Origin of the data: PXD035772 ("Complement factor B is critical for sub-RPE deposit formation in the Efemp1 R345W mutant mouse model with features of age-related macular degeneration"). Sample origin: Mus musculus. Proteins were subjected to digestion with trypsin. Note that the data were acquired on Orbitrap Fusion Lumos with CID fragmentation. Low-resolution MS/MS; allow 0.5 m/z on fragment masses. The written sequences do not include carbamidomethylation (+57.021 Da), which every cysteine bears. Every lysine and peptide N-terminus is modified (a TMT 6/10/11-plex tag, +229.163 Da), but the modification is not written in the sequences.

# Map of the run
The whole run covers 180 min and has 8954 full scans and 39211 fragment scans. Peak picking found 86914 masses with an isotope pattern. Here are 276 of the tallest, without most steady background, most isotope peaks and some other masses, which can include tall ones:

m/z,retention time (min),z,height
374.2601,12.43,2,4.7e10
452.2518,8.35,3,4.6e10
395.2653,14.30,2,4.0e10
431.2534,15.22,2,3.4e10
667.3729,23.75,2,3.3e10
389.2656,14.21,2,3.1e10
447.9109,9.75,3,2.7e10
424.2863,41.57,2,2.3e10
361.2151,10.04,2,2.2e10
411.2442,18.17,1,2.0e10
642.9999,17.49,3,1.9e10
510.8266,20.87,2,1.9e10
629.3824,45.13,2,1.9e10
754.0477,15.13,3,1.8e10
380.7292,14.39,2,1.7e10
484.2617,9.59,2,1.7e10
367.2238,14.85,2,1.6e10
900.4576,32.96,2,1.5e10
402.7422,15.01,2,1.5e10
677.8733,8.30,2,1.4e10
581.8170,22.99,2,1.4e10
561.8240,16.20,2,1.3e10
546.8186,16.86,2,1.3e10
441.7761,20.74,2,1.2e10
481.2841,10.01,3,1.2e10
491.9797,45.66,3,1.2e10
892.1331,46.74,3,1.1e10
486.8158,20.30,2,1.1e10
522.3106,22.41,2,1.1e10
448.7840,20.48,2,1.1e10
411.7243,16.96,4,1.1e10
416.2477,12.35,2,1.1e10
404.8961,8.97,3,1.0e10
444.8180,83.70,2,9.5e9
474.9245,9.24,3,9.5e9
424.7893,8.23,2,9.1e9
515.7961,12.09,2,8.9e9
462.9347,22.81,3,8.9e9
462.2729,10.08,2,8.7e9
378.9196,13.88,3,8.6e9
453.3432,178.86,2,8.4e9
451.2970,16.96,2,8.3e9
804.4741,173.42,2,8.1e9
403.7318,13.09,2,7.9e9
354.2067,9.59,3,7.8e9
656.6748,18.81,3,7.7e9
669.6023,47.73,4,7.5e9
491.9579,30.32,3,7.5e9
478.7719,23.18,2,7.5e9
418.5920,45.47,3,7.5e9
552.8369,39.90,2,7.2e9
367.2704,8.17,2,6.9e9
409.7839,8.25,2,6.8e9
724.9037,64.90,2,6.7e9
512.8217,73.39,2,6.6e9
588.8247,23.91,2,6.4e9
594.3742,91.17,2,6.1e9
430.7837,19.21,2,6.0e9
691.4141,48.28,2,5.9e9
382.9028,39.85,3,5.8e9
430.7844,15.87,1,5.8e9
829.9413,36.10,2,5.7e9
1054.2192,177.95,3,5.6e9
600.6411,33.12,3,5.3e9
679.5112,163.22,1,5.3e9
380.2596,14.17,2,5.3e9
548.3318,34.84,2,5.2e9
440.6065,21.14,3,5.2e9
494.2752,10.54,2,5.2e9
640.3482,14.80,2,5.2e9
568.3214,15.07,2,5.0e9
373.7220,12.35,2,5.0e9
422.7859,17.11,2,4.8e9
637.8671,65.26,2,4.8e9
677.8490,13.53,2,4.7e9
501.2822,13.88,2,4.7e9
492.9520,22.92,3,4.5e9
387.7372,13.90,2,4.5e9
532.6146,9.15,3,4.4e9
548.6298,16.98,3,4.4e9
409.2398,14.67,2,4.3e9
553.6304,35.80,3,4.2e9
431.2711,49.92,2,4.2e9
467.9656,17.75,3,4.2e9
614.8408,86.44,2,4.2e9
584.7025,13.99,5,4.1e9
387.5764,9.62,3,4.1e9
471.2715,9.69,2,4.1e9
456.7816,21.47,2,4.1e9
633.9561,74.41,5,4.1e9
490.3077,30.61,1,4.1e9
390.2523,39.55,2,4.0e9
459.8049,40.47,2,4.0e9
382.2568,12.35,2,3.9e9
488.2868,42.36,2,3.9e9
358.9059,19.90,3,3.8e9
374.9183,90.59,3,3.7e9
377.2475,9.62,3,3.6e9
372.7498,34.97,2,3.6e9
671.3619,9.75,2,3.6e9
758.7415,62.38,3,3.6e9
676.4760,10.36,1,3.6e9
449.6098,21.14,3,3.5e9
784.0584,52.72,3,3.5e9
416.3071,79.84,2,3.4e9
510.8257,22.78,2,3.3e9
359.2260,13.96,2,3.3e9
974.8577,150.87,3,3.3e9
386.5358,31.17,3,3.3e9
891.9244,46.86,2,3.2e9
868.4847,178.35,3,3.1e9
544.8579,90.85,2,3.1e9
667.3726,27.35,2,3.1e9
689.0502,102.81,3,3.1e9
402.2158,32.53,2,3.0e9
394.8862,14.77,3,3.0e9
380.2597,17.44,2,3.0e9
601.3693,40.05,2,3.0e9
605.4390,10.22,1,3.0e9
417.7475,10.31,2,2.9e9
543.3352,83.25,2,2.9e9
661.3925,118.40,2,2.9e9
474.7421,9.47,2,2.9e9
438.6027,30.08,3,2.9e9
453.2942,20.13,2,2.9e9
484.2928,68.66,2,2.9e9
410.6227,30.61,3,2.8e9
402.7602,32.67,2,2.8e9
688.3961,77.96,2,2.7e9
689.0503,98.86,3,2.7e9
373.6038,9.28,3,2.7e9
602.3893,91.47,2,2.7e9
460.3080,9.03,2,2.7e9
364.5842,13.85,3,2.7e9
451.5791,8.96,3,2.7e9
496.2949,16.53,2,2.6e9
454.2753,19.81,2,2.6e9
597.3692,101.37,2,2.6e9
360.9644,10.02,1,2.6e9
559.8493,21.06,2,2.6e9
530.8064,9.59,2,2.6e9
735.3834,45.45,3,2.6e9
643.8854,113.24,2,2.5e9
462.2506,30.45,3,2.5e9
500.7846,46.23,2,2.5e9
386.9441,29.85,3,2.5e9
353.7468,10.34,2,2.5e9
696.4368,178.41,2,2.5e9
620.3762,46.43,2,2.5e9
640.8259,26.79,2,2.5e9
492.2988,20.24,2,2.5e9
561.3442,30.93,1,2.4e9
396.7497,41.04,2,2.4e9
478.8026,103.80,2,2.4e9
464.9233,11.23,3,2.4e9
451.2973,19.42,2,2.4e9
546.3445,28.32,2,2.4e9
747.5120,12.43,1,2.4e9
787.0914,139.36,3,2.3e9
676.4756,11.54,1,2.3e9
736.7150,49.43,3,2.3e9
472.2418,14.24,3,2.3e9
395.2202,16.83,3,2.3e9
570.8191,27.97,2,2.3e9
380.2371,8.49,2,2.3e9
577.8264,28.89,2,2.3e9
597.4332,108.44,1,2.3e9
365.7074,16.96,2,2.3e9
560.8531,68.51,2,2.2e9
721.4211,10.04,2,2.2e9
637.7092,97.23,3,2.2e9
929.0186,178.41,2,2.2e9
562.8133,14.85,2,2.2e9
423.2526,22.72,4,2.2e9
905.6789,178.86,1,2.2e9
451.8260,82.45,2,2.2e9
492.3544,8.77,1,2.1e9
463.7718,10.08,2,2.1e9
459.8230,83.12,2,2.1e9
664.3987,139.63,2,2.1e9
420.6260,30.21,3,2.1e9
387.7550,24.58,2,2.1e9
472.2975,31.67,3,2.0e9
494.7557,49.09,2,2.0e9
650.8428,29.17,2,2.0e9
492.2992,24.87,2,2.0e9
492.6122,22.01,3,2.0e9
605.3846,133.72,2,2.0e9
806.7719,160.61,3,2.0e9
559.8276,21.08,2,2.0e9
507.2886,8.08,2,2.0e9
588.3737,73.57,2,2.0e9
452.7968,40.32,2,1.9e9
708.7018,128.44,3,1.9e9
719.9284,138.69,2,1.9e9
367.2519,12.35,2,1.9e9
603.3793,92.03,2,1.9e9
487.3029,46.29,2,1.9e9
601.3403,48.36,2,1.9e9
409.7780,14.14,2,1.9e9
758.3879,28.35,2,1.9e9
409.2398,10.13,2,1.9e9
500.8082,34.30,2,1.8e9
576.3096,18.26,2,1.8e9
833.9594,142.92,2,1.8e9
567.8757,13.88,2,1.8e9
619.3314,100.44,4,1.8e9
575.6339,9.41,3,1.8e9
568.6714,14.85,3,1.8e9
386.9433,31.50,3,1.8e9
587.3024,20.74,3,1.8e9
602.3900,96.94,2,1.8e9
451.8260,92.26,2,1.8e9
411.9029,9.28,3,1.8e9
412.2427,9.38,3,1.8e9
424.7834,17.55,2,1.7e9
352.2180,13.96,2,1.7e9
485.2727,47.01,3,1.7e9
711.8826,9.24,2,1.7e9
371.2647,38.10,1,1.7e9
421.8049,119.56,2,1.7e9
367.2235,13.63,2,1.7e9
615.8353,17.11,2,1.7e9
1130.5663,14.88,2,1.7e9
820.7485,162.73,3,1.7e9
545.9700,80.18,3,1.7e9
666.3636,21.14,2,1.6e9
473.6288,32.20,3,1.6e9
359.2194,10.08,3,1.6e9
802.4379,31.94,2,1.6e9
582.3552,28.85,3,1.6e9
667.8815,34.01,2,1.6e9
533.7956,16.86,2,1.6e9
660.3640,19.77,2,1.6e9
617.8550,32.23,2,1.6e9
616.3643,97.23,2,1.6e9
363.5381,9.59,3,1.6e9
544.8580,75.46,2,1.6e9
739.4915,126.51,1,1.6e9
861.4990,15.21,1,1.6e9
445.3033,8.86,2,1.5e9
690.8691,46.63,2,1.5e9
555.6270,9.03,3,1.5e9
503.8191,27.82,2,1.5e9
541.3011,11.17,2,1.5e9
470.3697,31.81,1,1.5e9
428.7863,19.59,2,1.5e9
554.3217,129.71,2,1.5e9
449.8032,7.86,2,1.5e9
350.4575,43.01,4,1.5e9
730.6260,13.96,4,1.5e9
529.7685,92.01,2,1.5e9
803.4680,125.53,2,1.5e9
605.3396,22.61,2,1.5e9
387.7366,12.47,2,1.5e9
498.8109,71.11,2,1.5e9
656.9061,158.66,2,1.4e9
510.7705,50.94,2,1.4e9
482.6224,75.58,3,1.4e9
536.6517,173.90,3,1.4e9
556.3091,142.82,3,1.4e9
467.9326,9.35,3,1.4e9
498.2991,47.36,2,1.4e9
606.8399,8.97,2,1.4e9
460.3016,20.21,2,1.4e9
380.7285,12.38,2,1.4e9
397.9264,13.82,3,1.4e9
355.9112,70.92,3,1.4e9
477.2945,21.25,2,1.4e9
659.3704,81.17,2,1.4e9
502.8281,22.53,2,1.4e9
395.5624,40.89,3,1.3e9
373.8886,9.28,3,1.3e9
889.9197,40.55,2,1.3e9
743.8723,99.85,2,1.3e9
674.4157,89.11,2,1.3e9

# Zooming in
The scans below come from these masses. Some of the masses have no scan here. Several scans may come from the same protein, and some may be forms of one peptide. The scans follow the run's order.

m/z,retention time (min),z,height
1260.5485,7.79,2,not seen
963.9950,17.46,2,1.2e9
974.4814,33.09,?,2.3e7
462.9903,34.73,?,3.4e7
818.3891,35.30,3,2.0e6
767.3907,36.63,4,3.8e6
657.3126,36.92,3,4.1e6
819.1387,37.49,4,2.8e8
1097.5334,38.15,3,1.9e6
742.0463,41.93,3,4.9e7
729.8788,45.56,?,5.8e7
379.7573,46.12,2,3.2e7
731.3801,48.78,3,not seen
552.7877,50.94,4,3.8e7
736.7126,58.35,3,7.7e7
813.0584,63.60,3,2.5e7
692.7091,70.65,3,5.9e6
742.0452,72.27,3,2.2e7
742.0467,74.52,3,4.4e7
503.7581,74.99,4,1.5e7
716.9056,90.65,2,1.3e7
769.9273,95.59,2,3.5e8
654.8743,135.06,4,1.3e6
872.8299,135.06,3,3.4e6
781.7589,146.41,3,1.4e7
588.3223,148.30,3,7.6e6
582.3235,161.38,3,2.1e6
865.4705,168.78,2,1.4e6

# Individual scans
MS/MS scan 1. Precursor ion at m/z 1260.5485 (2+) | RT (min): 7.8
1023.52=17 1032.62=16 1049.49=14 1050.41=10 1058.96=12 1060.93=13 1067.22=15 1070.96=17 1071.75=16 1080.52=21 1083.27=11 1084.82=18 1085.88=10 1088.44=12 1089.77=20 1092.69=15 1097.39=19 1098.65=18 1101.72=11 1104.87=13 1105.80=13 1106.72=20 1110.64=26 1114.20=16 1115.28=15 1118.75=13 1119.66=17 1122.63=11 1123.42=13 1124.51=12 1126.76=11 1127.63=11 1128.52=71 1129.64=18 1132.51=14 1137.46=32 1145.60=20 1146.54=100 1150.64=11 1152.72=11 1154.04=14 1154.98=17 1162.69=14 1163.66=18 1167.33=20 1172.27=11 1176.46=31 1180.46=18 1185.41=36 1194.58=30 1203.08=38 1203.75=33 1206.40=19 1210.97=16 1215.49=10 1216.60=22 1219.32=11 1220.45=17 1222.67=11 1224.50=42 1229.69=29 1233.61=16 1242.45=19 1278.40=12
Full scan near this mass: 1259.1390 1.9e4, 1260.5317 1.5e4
Ranking: unknown

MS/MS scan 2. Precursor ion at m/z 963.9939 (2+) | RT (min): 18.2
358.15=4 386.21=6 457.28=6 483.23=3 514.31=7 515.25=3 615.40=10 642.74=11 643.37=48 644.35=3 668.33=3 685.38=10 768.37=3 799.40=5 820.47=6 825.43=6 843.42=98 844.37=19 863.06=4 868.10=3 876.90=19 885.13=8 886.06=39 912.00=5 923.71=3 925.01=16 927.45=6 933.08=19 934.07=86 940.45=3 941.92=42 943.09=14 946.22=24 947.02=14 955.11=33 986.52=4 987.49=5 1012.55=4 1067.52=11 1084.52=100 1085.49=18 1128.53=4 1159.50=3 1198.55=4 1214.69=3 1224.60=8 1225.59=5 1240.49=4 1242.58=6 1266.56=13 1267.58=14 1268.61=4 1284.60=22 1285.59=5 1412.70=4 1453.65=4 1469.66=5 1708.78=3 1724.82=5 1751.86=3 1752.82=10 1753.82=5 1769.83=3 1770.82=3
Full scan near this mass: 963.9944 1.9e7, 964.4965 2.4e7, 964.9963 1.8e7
Ranking: {"GVAGEP[+15.9949]GRDGTP[+15.9949]GGP[+15.9949]GIR": "70%"}
Source protein: Collagen alpha-1(III) chain (Col3a1, P08121), if the peptide is right
Peaks accounted for:
m/z 358.15: a2
m/z 386.21: b2
m/z 457.28: b3
m/z 514.31: b4
m/z 515.25: y5
m/z 615.40: a5
m/z 642.74: y13^2
m/z 643.37: b5
m/z 644.35: b5 13C
m/z 668.33: y7-17
m/z 685.38: y7
m/z 768.37: y8-18
m/z 825.43: y9-18
m/z 843.42: y9
m/z 844.37: y9 13C
m/z 876.90: b17^2
m/z 940.45: y10-18
m/z 955.11: p-18^2
m/z 1067.52: b9-17
m/z 1084.52: b9
m/z 1085.49: b9 13C
m/z 1214.69: a11
m/z 1224.60: b11-18
m/z 1242.58: b11
m/z 1266.56: y13-18
m/z 1267.58: y13-17
m/z 1268.61: y13-17 13C
m/z 1284.60: y13
m/z 1285.59: y13 13C
m/z 1412.70: b13
m/z 1453.65: y15-17
m/z 1469.66: b14
m/z 1724.82: a17
m/z 1752.82: b17
m/z 1753.82: b17 13C

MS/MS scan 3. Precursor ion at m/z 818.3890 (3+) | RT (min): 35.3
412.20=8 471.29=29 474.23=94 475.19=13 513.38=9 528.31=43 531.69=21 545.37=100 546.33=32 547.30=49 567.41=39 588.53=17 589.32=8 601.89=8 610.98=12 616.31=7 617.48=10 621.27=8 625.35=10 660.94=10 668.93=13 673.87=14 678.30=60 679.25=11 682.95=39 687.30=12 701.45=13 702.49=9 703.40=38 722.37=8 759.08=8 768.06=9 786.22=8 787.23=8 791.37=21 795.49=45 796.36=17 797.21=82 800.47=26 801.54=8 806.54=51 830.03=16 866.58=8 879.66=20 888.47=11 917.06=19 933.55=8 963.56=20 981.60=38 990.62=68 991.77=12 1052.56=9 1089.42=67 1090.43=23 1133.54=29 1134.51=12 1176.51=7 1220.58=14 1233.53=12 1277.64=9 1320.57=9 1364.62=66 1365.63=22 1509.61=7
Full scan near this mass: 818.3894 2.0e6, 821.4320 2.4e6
Ranking: {"GP[+15.9949]AGPP[+15.9949]GPP[+15.9949]GASGSP[+15.9949]GLQGM[+15.9949]P[+15.9949]GER": "65%"}
Source protein: Collagen alpha-1(III) chain (Col3a1, P08121), if the peptide is right
Peaks accounted for:
m/z 471.29: b3
m/z 474.23: y4
m/z 475.19: y4 13C
m/z 528.31: b4
m/z 545.37: y10^2
m/z 567.41: b11^2
m/z 601.89: b12-18^2
m/z 610.98: b12^2
m/z 617.48: y12^2
m/z 621.27: y5
m/z 625.35: b5
m/z 660.94: y13^2
m/z 673.87: b14-18^2
m/z 678.30: y6
m/z 679.25: y6 13C
m/z 682.95: b14^2
m/z 687.30: y14-18^2
m/z 759.08: b16-18^2
m/z 768.06: b16^2
m/z 795.49: b7
m/z 796.36: b7 13C
m/z 806.54: y7
m/z 830.03: y17^2
m/z 879.66: b18-18^2
m/z 888.47: b18^2
m/z 917.06: b19^2
m/z 963.56: y20^2
m/z 981.60: b20-18^2
m/z 990.62: b20^2
m/z 1089.42: y10
m/z 1090.43: y10 13C
m/z 1133.54: b11
m/z 1134.51: b11 13C
m/z 1176.51: y11
m/z 1220.58: b12
m/z 1233.53: y12
m/z 1277.64: b13
m/z 1320.57: y13
m/z 1364.62: b14
m/z 1365.63: b14 13C

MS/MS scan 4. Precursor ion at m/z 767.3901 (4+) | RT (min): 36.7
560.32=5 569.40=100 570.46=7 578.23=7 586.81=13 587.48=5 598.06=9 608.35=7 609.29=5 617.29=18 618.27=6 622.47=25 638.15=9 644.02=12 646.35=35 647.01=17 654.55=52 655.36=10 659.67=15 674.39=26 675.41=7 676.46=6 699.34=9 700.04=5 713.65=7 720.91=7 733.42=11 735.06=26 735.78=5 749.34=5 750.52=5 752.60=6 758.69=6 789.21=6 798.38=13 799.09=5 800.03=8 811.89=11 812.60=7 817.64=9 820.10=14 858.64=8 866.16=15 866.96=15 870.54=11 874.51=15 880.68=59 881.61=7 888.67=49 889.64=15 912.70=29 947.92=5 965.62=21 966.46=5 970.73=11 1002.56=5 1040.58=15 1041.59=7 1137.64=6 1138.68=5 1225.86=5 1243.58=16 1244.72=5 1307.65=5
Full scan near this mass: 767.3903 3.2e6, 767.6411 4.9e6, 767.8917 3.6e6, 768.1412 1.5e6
Ranking: {"GDRGENGSP[+15.9949]GAPGAPGHP[+15.9949]GPP[+15.9949]GPVGPSGK": "40%", "GDRGENGSP[+15.9949]GAPGAP[+15.9949]GHPGPP[+15.9949]GPVGPSGK": "30%"}
Localization is not certain.
Source protein: Collagen alpha-1(III) chain (Col3a1, P08121), if the peptide is right
Peaks accounted for (first sequence):
m/z 569.40: y10^2
m/z 586.81: b10^2
m/z 598.06: y11^2
m/z 617.29: y4
m/z 618.27: y4 13C
m/z 622.47: b11^2
m/z 654.55: y12^2
m/z 674.39: y5
m/z 675.41: y5 13C
m/z 699.34: b13^2
m/z 735.06: b14^2
m/z 800.03: y15^2
m/z 811.89: b16^2
m/z 817.64: b25^3
m/z 870.54: y7
m/z 880.68: b17^2
m/z 912.70: y18^2
m/z 947.92: y19^2
m/z 965.62: b19^2
m/z 1002.56: b8
m/z 1040.58: y9
m/z 1041.59: y9 13C
m/z 1137.64: y10
m/z 1138.68: y10 13C
m/z 1243.58: b11
m/z 1244.72: b11 13C
m/z 1307.65: y12

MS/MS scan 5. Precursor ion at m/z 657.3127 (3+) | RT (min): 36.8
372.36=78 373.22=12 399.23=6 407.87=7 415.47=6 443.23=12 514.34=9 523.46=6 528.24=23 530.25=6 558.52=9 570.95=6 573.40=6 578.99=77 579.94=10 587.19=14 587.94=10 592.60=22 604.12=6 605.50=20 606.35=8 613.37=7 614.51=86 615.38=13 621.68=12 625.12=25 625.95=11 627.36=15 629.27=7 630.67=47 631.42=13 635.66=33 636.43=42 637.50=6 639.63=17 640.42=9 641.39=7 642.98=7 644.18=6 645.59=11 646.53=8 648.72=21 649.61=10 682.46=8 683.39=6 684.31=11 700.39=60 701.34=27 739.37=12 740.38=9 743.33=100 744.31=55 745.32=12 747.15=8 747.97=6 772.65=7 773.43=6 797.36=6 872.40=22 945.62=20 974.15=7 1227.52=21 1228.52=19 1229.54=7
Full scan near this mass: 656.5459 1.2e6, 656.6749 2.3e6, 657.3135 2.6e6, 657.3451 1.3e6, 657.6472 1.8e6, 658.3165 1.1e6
Ranking: unknown

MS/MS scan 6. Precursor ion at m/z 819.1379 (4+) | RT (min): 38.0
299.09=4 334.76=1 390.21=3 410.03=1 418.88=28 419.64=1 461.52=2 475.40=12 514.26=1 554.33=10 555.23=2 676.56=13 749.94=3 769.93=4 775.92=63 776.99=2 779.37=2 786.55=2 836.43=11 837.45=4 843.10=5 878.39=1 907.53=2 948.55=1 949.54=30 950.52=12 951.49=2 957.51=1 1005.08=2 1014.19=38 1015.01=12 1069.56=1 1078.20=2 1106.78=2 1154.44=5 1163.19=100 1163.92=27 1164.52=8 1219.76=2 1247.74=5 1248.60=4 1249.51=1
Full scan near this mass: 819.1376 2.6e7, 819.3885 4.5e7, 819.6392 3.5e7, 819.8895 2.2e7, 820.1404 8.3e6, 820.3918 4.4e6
Ranking: {"GPP[+15.9949]GPQGLP[+15.9949]GQP[+15.9949]GTAGEP[+15.9949]GRDGNP[+15.9949]GSDGQPGR": "30%"}
Source protein: Collagen alpha-1(III) chain (Col3a1, P08121), if the peptide is right
Peaks accounted for:
m/z 390.21: b6^2
m/z 418.88: b7^2
m/z 475.40: b8^2
m/z 554.33: b4
m/z 555.23: b4 13C
m/z 676.56: y21^3
m/z 749.94: y15^2
m/z 775.92: y24^3
m/z 779.37: b6
m/z 836.43: b7
m/z 837.45: b7 13C
m/z 843.10: y17^2
m/z 949.54: b8
m/z 950.52: b8 13C
m/z 1005.08: y21-18^2
m/z 1014.19: y21^2
m/z 1106.78: y23^2
m/z 1163.19: y24^2
m/z 1247.74: b11
m/z 1248.60: b11 13C

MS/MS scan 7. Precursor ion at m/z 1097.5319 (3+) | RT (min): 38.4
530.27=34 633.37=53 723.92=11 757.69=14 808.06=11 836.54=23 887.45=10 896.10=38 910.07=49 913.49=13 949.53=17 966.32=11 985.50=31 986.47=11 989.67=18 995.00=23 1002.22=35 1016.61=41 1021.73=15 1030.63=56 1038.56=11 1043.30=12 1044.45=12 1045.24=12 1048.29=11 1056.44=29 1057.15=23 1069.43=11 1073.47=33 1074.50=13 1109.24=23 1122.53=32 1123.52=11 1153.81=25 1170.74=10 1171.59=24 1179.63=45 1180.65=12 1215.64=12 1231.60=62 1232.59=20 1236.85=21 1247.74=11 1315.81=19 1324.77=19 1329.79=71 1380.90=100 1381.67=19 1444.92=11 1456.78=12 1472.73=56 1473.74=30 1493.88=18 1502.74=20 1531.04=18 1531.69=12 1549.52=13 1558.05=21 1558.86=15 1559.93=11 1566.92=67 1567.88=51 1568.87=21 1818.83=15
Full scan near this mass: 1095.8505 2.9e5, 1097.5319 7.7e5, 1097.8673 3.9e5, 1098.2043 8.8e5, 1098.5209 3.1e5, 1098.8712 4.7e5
Ranking: no reliable match

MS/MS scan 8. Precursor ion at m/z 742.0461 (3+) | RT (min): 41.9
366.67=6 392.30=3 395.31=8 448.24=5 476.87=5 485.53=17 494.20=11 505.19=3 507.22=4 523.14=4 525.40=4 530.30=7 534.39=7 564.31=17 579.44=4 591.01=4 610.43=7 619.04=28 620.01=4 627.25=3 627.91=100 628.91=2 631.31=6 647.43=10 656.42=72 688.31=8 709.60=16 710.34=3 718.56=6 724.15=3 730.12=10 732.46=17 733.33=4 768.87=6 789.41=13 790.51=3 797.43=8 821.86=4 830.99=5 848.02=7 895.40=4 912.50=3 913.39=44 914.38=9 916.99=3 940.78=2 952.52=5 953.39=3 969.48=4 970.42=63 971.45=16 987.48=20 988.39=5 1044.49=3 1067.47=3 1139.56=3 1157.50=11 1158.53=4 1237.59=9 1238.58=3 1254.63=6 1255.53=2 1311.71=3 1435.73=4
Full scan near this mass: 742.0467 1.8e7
Ranking: unassigned

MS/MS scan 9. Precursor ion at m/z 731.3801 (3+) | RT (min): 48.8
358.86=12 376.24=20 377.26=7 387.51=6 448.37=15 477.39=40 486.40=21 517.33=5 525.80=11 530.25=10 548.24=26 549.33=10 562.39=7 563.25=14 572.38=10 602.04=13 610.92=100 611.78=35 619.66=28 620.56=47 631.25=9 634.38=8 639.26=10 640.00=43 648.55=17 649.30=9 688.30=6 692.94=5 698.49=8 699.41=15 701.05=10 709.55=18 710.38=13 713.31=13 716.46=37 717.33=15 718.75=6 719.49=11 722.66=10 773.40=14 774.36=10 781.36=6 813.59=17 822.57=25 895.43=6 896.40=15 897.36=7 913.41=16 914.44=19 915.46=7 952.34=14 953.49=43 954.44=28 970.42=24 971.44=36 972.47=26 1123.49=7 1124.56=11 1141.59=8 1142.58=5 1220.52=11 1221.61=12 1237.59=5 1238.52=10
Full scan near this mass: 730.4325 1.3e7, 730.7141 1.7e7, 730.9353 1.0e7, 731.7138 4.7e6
Ranking: {"NGETGPQGPPGPTGPAGDK": "99%"}
Source protein: Collagen alpha-1(III) chain (Col3a1, P08121)
Peaks accounted for:
m/z 358.86: y5^2
m/z 376.24: y1
m/z 377.26: y1 13C
m/z 387.51: y6^2
m/z 486.40: y8^2
m/z 530.25: b3
m/z 548.24: y3
m/z 549.33: y3 13C
m/z 563.25: y10^2
m/z 610.92: b11^2
m/z 631.25: b4
m/z 640.00: y12^2
m/z 688.30: b5
m/z 698.49: y5-18
m/z 699.41: y5-17
m/z 716.46: y5
m/z 717.33: y5 13C
m/z 773.40: y6
m/z 781.36: y15^2
m/z 895.43: b7-18
m/z 896.40: y17^2 or b7-17
m/z 913.41: b7
m/z 952.34: b8-18
m/z 953.49: b8-17 or y8-18
m/z 970.42: b8
m/z 971.44: y8
m/z 972.47: y8 13C
m/z 1221.61: b11

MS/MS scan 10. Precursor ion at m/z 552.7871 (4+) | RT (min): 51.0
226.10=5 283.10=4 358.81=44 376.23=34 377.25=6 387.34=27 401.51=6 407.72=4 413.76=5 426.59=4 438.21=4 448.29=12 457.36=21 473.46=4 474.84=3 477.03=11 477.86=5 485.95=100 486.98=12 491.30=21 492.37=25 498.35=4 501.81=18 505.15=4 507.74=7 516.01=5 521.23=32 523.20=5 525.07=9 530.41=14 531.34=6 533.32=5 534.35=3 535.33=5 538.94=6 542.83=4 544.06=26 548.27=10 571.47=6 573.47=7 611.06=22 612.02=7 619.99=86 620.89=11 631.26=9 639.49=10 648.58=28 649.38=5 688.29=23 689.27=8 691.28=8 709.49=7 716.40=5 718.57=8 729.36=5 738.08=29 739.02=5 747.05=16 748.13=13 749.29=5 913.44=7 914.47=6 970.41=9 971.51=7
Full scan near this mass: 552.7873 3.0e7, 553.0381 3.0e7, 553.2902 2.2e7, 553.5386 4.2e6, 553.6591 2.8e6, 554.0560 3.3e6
Relative to scan 9, this peptide measures about 16.00 Da heavier. Shared peaks include scan 9's b5, b7, b8, y1, y3, y5, y5^2 and y6^2. Moved by the same mass, divided by the ion's charge: scan 9's y10^2 to 571.47.
Ranking: {"NGETGPQGPP[+15.9949]GPTGPAGDK": "50%", "NGETGPQGPPGP[+15.9949]TGPAGDK": "15%"}
Localization is not certain.
Source protein: Collagen alpha-1(III) chain (Col3a1, P08121), if the peptide is right
Peaks accounted for (first sequence):
m/z 358.81: y5^2
m/z 376.23: y1
m/z 377.25: y1 13C
m/z 387.34: y6^2
m/z 457.36: b7^2
m/z 485.95: b8^2 or y8^2
m/z 491.30: y2
m/z 548.27: y3
m/z 571.47: y10^2
m/z 619.99: y11^2
m/z 631.26: b4
m/z 639.49: y12-18^2
m/z 648.58: y12^2
m/z 688.29: b5
m/z 689.27: b5 13C
m/z 716.40: y5
m/z 738.08: b14-18^2
m/z 747.05: b14^2
m/z 913.44: b7
m/z 970.41: b8

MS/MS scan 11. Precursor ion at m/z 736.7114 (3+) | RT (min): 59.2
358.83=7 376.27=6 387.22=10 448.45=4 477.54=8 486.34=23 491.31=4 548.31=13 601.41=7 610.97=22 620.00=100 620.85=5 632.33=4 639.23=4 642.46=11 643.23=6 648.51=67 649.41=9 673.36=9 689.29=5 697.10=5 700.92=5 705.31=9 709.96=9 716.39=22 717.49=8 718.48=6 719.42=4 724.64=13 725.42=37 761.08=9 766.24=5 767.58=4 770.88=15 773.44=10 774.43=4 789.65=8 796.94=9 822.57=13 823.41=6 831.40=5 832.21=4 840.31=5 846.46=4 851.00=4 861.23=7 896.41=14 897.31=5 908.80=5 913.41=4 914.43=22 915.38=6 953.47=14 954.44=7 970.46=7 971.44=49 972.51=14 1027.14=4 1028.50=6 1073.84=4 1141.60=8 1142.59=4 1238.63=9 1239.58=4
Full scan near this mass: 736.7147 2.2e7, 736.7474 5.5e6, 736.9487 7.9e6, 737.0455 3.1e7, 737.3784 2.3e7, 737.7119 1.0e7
Compared with scan 9, this peptide measures about 15.99 Da heavier. The peaks in common include scan 9's y1, y3, y5, y5^2, y6, y6^2, y8 and y8^2. Shifted by that mass, divided by the ion's charge: scan 9's y15^2 to 789.65.
Ranking: {"NGETGPQGPP[+15.9949]GPTGPAGDK": "90%"}
Source protein: Collagen alpha-1(III) chain (Col3a1, P08121)
Peaks accounted for:
m/z 358.83: y5^2
m/z 376.27: y1
m/z 387.22: y6^2
m/z 486.34: y8^2
m/z 491.31: y2
m/z 548.31: y3
m/z 601.41: y4-18
m/z 620.00: y11^2
m/z 648.51: y12^2
m/z 716.39: y5
m/z 717.49: y5 13C
m/z 761.08: y14^2
m/z 773.44: y6
m/z 774.43: y6 13C
m/z 789.65: y15^2
m/z 896.41: b7-17
m/z 897.31: b7-17 13C
m/z 913.41: b7
m/z 953.47: b8-17 or y8-18
m/z 970.46: b8
m/z 971.44: y8
m/z 972.51: y8 13C
m/z 1028.50: y9
m/z 1141.60: y10
m/z 1142.59: y10 13C
m/z 1238.63: y11
m/z 1239.58: y11 13C

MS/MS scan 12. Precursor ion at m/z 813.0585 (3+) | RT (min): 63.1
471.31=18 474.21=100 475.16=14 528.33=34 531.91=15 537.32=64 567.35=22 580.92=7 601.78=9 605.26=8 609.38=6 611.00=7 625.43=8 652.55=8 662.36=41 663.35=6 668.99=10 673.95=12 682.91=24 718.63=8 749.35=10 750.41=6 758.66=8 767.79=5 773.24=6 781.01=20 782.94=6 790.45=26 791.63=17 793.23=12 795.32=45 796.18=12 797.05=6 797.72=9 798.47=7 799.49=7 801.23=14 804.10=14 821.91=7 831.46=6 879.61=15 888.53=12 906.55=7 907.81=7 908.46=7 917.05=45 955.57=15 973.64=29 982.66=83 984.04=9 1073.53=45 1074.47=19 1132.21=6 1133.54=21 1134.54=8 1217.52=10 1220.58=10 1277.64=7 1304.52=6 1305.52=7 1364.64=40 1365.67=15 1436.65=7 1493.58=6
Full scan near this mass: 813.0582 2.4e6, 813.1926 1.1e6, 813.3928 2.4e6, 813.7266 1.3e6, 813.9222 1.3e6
Ranking: {"GP[+15.9949]AGPP[+15.9949]GPP[+15.9949]GASGSP[+15.9949]GLQGMP[+15.9949]GER": "55%", "GP[+15.9949]AGPP[+15.9949]GP[+15.9949]PGASGSP[+15.9949]GLQGMP[+15.9949]GER": "15%"}
Localization is not certain.
Source protein: Collagen alpha-1(III) chain (Col3a1, P08121), if the peptide is right
Peaks accounted for (first sequence):
m/z 471.31: b3
m/z 474.21: y4
m/z 475.16: y4 13C
m/z 528.33: b4
m/z 531.91: b10^2
m/z 537.32: y10^2
m/z 567.35: b11^2
m/z 580.92: y11^2
m/z 601.78: b12-18^2
m/z 605.26: y5
m/z 609.38: y12^2
m/z 611.00: b12^2
m/z 625.43: b5
m/z 662.36: y6
m/z 663.35: y6 13C
m/z 673.95: b14-18^2
m/z 682.91: b14^2
m/z 790.45: y7
m/z 795.32: b7
m/z 796.18: b7 13C
m/z 821.91: y17^2
m/z 879.61: b18-18^2
m/z 888.53: b18^2
m/z 917.05: b19^2
m/z 955.57: y20^2
m/z 973.64: b20-18^2
m/z 982.66: b20^2
m/z 984.04: y21^2
m/z 1073.53: y10
m/z 1074.47: y10 13C
m/z 1132.21: b23^2
m/z 1133.54: b11
m/z 1134.54: b11 13C
m/z 1217.52: y12
m/z 1220.58: b12
m/z 1277.64: b13
m/z 1304.52: y13
m/z 1364.64: b14
m/z 1365.67: b14 13C

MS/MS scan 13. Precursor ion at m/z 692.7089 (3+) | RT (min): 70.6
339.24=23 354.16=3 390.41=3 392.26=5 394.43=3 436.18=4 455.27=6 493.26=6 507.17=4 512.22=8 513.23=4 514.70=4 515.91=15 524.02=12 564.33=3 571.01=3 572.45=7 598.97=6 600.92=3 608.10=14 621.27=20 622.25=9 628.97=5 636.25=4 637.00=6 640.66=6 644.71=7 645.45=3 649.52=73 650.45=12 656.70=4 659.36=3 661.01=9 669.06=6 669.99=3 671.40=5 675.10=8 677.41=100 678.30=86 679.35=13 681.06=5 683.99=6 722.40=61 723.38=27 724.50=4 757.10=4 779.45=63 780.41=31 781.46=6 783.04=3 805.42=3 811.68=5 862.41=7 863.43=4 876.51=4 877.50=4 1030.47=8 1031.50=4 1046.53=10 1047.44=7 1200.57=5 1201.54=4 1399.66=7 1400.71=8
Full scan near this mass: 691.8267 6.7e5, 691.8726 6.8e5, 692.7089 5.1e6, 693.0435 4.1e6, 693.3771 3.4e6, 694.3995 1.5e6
Ranking: unassigned

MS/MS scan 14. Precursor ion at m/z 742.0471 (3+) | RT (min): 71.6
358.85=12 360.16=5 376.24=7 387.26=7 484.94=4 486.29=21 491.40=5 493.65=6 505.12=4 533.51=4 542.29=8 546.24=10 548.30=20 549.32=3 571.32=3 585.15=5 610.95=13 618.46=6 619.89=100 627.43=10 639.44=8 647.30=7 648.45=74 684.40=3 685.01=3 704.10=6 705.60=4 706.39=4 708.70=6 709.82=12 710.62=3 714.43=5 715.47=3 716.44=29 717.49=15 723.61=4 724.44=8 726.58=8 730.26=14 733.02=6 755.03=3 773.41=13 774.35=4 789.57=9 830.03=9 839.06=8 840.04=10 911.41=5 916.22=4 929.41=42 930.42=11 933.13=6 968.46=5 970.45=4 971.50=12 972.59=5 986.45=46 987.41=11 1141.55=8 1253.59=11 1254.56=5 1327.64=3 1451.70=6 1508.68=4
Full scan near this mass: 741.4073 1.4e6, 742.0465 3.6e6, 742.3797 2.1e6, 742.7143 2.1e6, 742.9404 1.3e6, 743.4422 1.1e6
Ranking: none found

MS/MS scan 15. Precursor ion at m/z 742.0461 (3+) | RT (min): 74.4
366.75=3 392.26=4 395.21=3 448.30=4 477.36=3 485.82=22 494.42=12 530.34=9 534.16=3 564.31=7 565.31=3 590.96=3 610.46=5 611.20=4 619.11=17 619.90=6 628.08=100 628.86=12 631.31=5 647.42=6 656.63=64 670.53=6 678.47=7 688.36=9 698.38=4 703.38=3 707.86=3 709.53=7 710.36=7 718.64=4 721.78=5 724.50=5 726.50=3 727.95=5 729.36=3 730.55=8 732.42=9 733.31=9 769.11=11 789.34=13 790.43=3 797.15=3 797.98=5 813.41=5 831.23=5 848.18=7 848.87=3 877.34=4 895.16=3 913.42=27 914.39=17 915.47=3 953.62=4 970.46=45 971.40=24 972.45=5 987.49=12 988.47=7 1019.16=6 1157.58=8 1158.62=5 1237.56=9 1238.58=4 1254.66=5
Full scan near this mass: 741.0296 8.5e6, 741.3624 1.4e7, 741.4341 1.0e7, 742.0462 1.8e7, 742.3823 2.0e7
Compared with scan 11, this peptide measures about 16.00 Da heavier. The peaks in common include that scan's b7 and b8. Moved by the same mass, divided by the ion's charge: scan 11's y5 to 732.42, y6 to 789.34, y6^2 to 395.21, y8 to 987.49, y8^2 to 494.42.
Ranking: {"NGETGPQGPP[+15.9949]GPTGP[+15.9949]AGDK": "75%"}
Source protein: Collagen alpha-1(III) chain (Col3a1, P08121), if the peptide is right
Peaks accounted for:
m/z 395.21: y6^2
m/z 485.82: b8^2
m/z 494.42: y8^2
m/z 530.34: b3
m/z 590.96: b10^2
m/z 628.08: y11^2
m/z 631.31: b4
m/z 656.63: y12^2
m/z 688.36: b5
m/z 732.42: y5
m/z 769.11: y14^2
m/z 789.34: y6
m/z 790.43: y6 13C
m/z 913.42: b7
m/z 914.39: b7 13C
m/z 970.46: b8
m/z 971.40: b8 13C
m/z 987.49: y8
m/z 988.47: y8 13C
m/z 1157.58: y10
m/z 1158.62: y10 13C
m/z 1237.56: b11
m/z 1238.58: b11 13C
m/z 1254.66: y11

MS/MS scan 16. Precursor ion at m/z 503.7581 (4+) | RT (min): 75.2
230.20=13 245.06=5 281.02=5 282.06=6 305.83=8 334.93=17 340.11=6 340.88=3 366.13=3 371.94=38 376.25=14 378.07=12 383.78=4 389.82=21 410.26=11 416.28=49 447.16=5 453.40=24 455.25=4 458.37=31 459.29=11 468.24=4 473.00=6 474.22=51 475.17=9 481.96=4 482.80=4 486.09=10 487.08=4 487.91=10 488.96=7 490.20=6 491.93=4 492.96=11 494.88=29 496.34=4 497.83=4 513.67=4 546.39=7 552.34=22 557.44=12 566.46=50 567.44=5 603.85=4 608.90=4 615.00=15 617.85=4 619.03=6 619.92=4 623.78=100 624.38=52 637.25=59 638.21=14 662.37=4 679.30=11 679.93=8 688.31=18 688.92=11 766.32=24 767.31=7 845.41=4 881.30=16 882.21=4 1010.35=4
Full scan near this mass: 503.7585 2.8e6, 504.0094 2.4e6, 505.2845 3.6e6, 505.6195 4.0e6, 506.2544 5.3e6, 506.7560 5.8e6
Ranking: {"EDYEDESHVFRK": "99%"}
Source protein: Intracellular hyaluronan-binding protein 4 (Habp4, Q9JKS5)
Peaks accounted for:
m/z 334.93: y6^3
m/z 376.25: y1
m/z 378.07: y7^3
m/z 389.82: y4^2
m/z 416.28: y8^3
m/z 458.37: y5^2
m/z 474.22: b2
m/z 475.17: b2 13C
m/z 492.96: y6-18^2
m/z 557.44: y7-18^2
m/z 566.46: y7^2
m/z 615.00: y8-18^2
m/z 617.85: b8^2
m/z 623.78: y8^2
m/z 637.25: b3
m/z 638.21: b3 13C
m/z 662.37: y3-17
m/z 679.30: y3 or y9-18^2
m/z 688.31: y9^2
m/z 766.32: b4
m/z 767.31: b4 13C
m/z 881.30: b5
m/z 882.21: b5 13C
m/z 1010.35: b6

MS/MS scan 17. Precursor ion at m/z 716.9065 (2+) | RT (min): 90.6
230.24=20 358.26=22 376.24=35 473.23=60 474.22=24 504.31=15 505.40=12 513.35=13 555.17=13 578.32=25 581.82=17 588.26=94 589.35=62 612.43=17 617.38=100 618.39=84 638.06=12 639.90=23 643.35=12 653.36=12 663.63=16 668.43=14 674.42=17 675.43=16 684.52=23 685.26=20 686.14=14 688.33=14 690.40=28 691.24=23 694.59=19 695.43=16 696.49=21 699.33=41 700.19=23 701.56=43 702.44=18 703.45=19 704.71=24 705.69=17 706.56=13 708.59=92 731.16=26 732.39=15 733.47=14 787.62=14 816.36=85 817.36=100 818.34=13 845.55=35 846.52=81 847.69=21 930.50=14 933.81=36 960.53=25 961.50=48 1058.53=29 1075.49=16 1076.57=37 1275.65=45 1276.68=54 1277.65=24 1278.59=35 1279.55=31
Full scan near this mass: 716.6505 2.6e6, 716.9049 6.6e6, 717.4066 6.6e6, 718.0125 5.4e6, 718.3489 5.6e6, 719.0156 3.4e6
Ranking: {"QDDLDLQK": "99%"}
Source protein: Telomeric repeat-binding factor 2-interacting protein 1 (Terf2ip, Q91VL8)
Peaks accounted for:
m/z 358.26: b1
m/z 376.24: y1
m/z 473.23: b2
m/z 474.22: b2 13C
m/z 504.31: y2
m/z 588.26: b3
m/z 617.38: y3
m/z 732.39: y4
m/z 816.36: b5
m/z 845.55: y5
m/z 960.53: y6
m/z 1058.53: y7-17
m/z 1075.49: y7

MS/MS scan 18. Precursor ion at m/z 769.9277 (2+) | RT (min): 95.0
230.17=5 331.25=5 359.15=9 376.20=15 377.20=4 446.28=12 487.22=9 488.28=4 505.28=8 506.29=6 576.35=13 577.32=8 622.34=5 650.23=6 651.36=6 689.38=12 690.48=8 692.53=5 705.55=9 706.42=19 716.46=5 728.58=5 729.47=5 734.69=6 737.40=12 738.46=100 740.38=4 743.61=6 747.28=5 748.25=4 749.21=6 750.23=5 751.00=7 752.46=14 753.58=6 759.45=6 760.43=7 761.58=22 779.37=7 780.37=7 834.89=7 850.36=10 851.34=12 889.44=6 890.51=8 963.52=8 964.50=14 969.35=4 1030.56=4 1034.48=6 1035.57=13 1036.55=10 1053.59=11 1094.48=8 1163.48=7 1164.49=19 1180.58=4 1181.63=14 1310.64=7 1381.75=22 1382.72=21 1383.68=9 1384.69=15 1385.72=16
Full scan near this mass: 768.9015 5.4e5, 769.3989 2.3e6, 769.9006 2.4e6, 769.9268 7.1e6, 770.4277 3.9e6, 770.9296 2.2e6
Ranking: {"EQYEAIAEK": "70%", "EQYEALAEK": "30%"}
Mass alone cannot separate the I and L versions.
Source protein: Keratin, type I cytoskeletal 15 (Krt15, Q61414) (or a close relative)
Peaks accounted for (first sequence):
m/z 331.25: a1
m/z 359.15: b1
m/z 376.20: y1
m/z 377.20: y1 13C
m/z 487.22: b2
m/z 505.28: y2
m/z 576.35: y3
m/z 622.34: a3
m/z 650.23: b3
m/z 689.38: y4
m/z 760.43: y5
m/z 779.37: b4
m/z 850.36: b5
m/z 889.44: y6
m/z 963.52: b6
m/z 1035.57: y7-17
m/z 1036.55: y7-17 13C
m/z 1180.58: y8

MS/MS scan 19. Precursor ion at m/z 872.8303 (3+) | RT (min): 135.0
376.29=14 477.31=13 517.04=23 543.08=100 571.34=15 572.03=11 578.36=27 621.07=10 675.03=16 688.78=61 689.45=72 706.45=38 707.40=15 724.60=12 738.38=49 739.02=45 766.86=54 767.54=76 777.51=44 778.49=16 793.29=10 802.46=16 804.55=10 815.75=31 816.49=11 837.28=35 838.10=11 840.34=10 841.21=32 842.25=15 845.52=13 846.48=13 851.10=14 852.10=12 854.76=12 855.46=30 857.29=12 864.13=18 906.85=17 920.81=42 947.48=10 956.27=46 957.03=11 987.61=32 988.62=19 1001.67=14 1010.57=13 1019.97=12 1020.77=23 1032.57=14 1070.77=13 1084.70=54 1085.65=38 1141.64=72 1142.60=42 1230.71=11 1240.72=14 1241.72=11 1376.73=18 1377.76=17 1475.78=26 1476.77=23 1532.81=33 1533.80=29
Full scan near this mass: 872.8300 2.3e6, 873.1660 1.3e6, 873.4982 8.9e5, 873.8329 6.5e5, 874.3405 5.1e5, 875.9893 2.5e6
Ranking: {"RTAVFVEGTGEVGPPLAQTTK": "99%"}
Source protein: BBSome complex member BBS1 (Bbs1, Q3V3N7)
Peaks accounted for:
m/z 376.29: y1
m/z 477.31: y2
m/z 517.04: b7^2
m/z 543.08: y8^2
m/z 571.34: y9^2
m/z 578.36: y3
m/z 621.07: y10^2
m/z 688.78: b11^2
m/z 706.45: y4
m/z 707.40: y4 13C
m/z 738.38: b12^2
m/z 766.86: b13^2
m/z 777.51: y5
m/z 778.49: y5 13C
m/z 793.29: y14^2
m/z 804.55: b5
m/z 815.75: b14^2
m/z 864.13: b15^2
m/z 906.85: y16^2
m/z 920.81: b16^2
m/z 947.48: b17-17^2 or b17-18^2
m/z 956.27: b17^2
m/z 987.61: y7
m/z 988.62: y7 13C
m/z 1019.97: b18^2
m/z 1032.57: b7
m/z 1070.77: b19^2
m/z 1084.70: y8
m/z 1085.65: y8 13C
m/z 1141.64: y9
m/z 1142.60: y9 13C
m/z 1230.71: b10-17
m/z 1240.72: y10
m/z 1241.72: y10 13C
m/z 1376.73: b11
m/z 1377.76: b11 13C
m/z 1475.78: b12
m/z 1476.77: b12 13C
m/z 1532.81: b13
m/z 1533.80: b13 13C

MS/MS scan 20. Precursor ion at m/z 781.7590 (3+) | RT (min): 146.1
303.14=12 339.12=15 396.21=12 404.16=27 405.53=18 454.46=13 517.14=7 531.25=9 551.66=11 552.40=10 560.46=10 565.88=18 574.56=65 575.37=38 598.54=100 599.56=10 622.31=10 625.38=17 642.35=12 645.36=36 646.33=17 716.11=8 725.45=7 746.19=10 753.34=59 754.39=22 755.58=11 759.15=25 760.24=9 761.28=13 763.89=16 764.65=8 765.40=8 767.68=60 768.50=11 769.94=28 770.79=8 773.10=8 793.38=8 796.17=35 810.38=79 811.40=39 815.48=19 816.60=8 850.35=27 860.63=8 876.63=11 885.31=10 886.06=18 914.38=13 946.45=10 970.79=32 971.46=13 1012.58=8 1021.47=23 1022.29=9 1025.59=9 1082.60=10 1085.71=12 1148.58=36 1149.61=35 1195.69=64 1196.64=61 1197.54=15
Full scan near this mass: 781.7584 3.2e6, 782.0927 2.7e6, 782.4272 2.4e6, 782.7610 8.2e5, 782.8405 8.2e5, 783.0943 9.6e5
Ranking: {"GPP[+15.9949]GAQGPPGSP[+15.9949]GPLGIAGLTGAR": "70%"}
Source protein: Collagen alpha-1(III) chain (Col3a1, P08121), if the peptide is right
Peaks accounted for:
m/z 303.14: y3
m/z 404.16: y4
m/z 517.14: y5
m/z 598.54: y13^2
m/z 622.31: b12-18^2
m/z 625.38: b5
m/z 642.35: y14^2
m/z 645.36: y7
m/z 646.33: y7 13C
m/z 725.45: a6
m/z 753.34: b6
m/z 754.39: b6 13C
m/z 765.40: b15^2
m/z 767.68: y17^2
m/z 793.38: b16^2 or b7-17
m/z 796.17: y18^2
m/z 810.38: b7
m/z 811.40: b7 13C
m/z 815.48: y9
m/z 816.60: y9 13C
m/z 876.63: b18-18^2
m/z 970.79: b20^2
m/z 1025.59: y11
m/z 1082.60: y12
m/z 1148.58: b11
m/z 1195.69: y13
m/z 1196.64: y13 13C

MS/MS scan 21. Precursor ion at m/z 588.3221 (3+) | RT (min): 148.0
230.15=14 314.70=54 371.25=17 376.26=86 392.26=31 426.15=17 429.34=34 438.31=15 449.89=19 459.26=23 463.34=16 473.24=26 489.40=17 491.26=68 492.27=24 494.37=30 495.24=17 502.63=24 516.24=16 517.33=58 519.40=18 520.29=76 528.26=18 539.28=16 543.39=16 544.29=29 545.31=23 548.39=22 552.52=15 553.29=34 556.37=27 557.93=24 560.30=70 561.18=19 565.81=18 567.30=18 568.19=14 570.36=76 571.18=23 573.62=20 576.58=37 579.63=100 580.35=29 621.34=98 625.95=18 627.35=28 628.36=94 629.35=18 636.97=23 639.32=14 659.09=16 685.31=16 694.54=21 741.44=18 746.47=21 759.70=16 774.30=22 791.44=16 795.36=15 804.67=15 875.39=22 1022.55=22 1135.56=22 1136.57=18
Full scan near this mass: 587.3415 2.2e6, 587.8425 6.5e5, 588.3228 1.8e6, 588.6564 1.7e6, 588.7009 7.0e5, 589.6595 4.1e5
Ranking: {"DNPAFTFLHDK": "99%"}
Source protein: SURP and G-patch domain-containing protein 1 (Sugp1, Q8CH02)
Peaks accounted for:
m/z 371.25: y4^2
m/z 376.26: y1
m/z 429.34: b6-18^2
m/z 438.31: b6^2
m/z 459.26: b2
m/z 491.26: y2
m/z 492.27: y2 13C
m/z 528.26: a3
m/z 539.28: b3-17
m/z 556.37: b3
m/z 627.35: b4
m/z 628.36: y3
m/z 629.35: y3 13C
m/z 636.97: b9^2
m/z 685.31: b10-18^2
m/z 694.54: b10^2
m/z 741.44: y4
m/z 875.39: b6
m/z 1022.55: b7
m/z 1135.56: b8

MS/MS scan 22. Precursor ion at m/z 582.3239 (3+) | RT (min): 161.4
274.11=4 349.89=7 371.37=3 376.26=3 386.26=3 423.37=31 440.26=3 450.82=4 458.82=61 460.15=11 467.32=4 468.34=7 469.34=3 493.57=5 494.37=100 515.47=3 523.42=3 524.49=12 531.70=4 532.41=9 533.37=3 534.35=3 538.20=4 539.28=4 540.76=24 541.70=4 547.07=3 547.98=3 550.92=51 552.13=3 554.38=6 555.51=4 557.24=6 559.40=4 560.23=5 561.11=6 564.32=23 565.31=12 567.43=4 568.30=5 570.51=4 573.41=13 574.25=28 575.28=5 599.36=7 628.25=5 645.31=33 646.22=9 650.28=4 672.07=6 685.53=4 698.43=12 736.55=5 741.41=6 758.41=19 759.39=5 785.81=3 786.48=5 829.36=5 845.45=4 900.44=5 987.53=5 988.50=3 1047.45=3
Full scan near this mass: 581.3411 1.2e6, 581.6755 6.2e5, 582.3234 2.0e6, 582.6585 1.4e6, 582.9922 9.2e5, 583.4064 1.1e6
Ranking: {"GLQAVM[+15.9949]AALANGEVR": "99%"}
Source protein: BBSome complex member BBS1 (Bbs1, Q3V3N7)
Peaks accounted for:
m/z 274.11: y2
m/z 423.37: b6^2
m/z 450.82: y9^2
m/z 458.82: b7^2
m/z 460.15: y4
m/z 494.37: b8^2
m/z 524.49: y10^2
m/z 550.92: b9^2
m/z 557.24: y5-17
m/z 574.25: y5
m/z 575.28: y5 13C
m/z 599.36: b4
m/z 628.25: y6-17
m/z 645.31: y6
m/z 646.22: y6 13C
m/z 698.43: b5
m/z 758.41: y7
m/z 759.39: y7 13C
m/z 829.36: y8
m/z 845.45: b6
m/z 900.44: y9
m/z 987.53: b8
m/z 988.50: b8 13C
m/z 1047.45: y10

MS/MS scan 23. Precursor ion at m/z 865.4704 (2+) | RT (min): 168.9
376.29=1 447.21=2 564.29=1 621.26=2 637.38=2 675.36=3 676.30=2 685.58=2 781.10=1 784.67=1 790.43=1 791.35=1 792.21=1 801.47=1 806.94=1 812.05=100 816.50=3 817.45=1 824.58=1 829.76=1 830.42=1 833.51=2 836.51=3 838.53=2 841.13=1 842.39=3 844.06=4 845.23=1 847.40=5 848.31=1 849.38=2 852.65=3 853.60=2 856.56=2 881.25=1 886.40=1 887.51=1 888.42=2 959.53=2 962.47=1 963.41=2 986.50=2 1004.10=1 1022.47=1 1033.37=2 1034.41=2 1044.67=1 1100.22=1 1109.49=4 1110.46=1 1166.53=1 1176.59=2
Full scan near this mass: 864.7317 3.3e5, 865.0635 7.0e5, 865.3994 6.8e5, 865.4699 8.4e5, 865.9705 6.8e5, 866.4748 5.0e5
Ranking: {"MYFLPDRSDK": "35%"}
Source protein: Regulating synaptic membrane exocytosis protein 1 (Rims1, Q99NE5), if the peptide is right
Peaks accounted for:
m/z 849.38: y5
m/z 856.56: p-18^2

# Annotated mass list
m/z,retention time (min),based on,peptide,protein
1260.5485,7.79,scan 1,unlabelled,-
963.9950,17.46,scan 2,GVAGEP[+15.9949]GRDGTP[+15.9949]GGP[+15.9949]GIR (uncertain),"Col3a1, if the peptide is right"
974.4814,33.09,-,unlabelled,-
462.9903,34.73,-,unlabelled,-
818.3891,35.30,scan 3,GP[+15.9949]AGPP[+15.9949]GPP[+15.9949]GASGSP[+15.9949]GLQGM[+15.9949]P[+15.9949]GER (uncertain),"Col3a1, if the peptide is right"
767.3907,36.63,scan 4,GDRGENGSP[+15.9949]GAPGAPGHP[+15.9949]GPP[+15.9949]GPVGPSGK (only a guess),"Col3a1, if the peptide is right"
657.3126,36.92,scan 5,unlabelled,-
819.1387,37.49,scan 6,GPP[+15.9949]GPQGLP[+15.9949]GQP[+15.9949]GTAGEP[+15.9949]GRDGNP[+15.9949]GSDGQPGR (only a guess),"Col3a1, if the peptide is right"
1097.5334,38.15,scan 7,unlabelled,-
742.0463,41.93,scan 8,unlabelled,-
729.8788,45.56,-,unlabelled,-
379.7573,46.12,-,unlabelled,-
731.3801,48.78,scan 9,NGETGPQGPPGPTGPAGDK,Col3a1
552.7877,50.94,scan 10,NGETGPQGPP[+15.9949]GPTGPAGDK (uncertain),"Col3a1, if the peptide is right"
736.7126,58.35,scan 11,NGETGPQGPP[+15.9949]GPTGPAGDK,Col3a1
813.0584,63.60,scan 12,GP[+15.9949]AGPP[+15.9949]GPP[+15.9949]GASGSP[+15.9949]GLQGMP[+15.9949]GER (uncertain),"Col3a1, if the peptide is right"
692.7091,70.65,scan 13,unlabelled,-
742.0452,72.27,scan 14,unlabelled,-
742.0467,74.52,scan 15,NGETGPQGPP[+15.9949]GPTGP[+15.9949]AGDK (uncertain),"Col3a1, if the peptide is right"
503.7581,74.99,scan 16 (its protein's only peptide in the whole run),EDYEDESHVFRK,Habp4 (rests on one peptide)
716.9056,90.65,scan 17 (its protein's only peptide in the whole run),QDDLDLQK,Terf2ip (rests on one peptide)
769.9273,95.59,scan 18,EQYEAIAEK (I or L uncertain),Krt15 (or a close relative)
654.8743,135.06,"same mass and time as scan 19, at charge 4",RTAVFVEGTGEVGPPLAQTTK,Bbs1
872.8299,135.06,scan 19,RTAVFVEGTGEVGPPLAQTTK,Bbs1
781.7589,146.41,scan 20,GPP[+15.9949]GAQGPPGSP[+15.9949]GPLGIAGLTGAR (uncertain),"Col3a1, if the peptide is right"
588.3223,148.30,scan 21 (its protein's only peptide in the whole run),DNPAFTFLHDK,Sugp1 (rests on one peptide)
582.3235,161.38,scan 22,GLQAVM[+15.9949]AALANGEVR,Bbs1
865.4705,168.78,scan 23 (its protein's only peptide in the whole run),MYFLPDRSDK (only a guess),"Rims1, if the peptide is right (rests on one peptide)"

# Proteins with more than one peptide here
- Scans 19 and 22: 2 peptides of BBSome complex member BBS1 (Bbs1, Q3V3N7). These scans cover residues 342-356 and 404-424 of its 593 residues.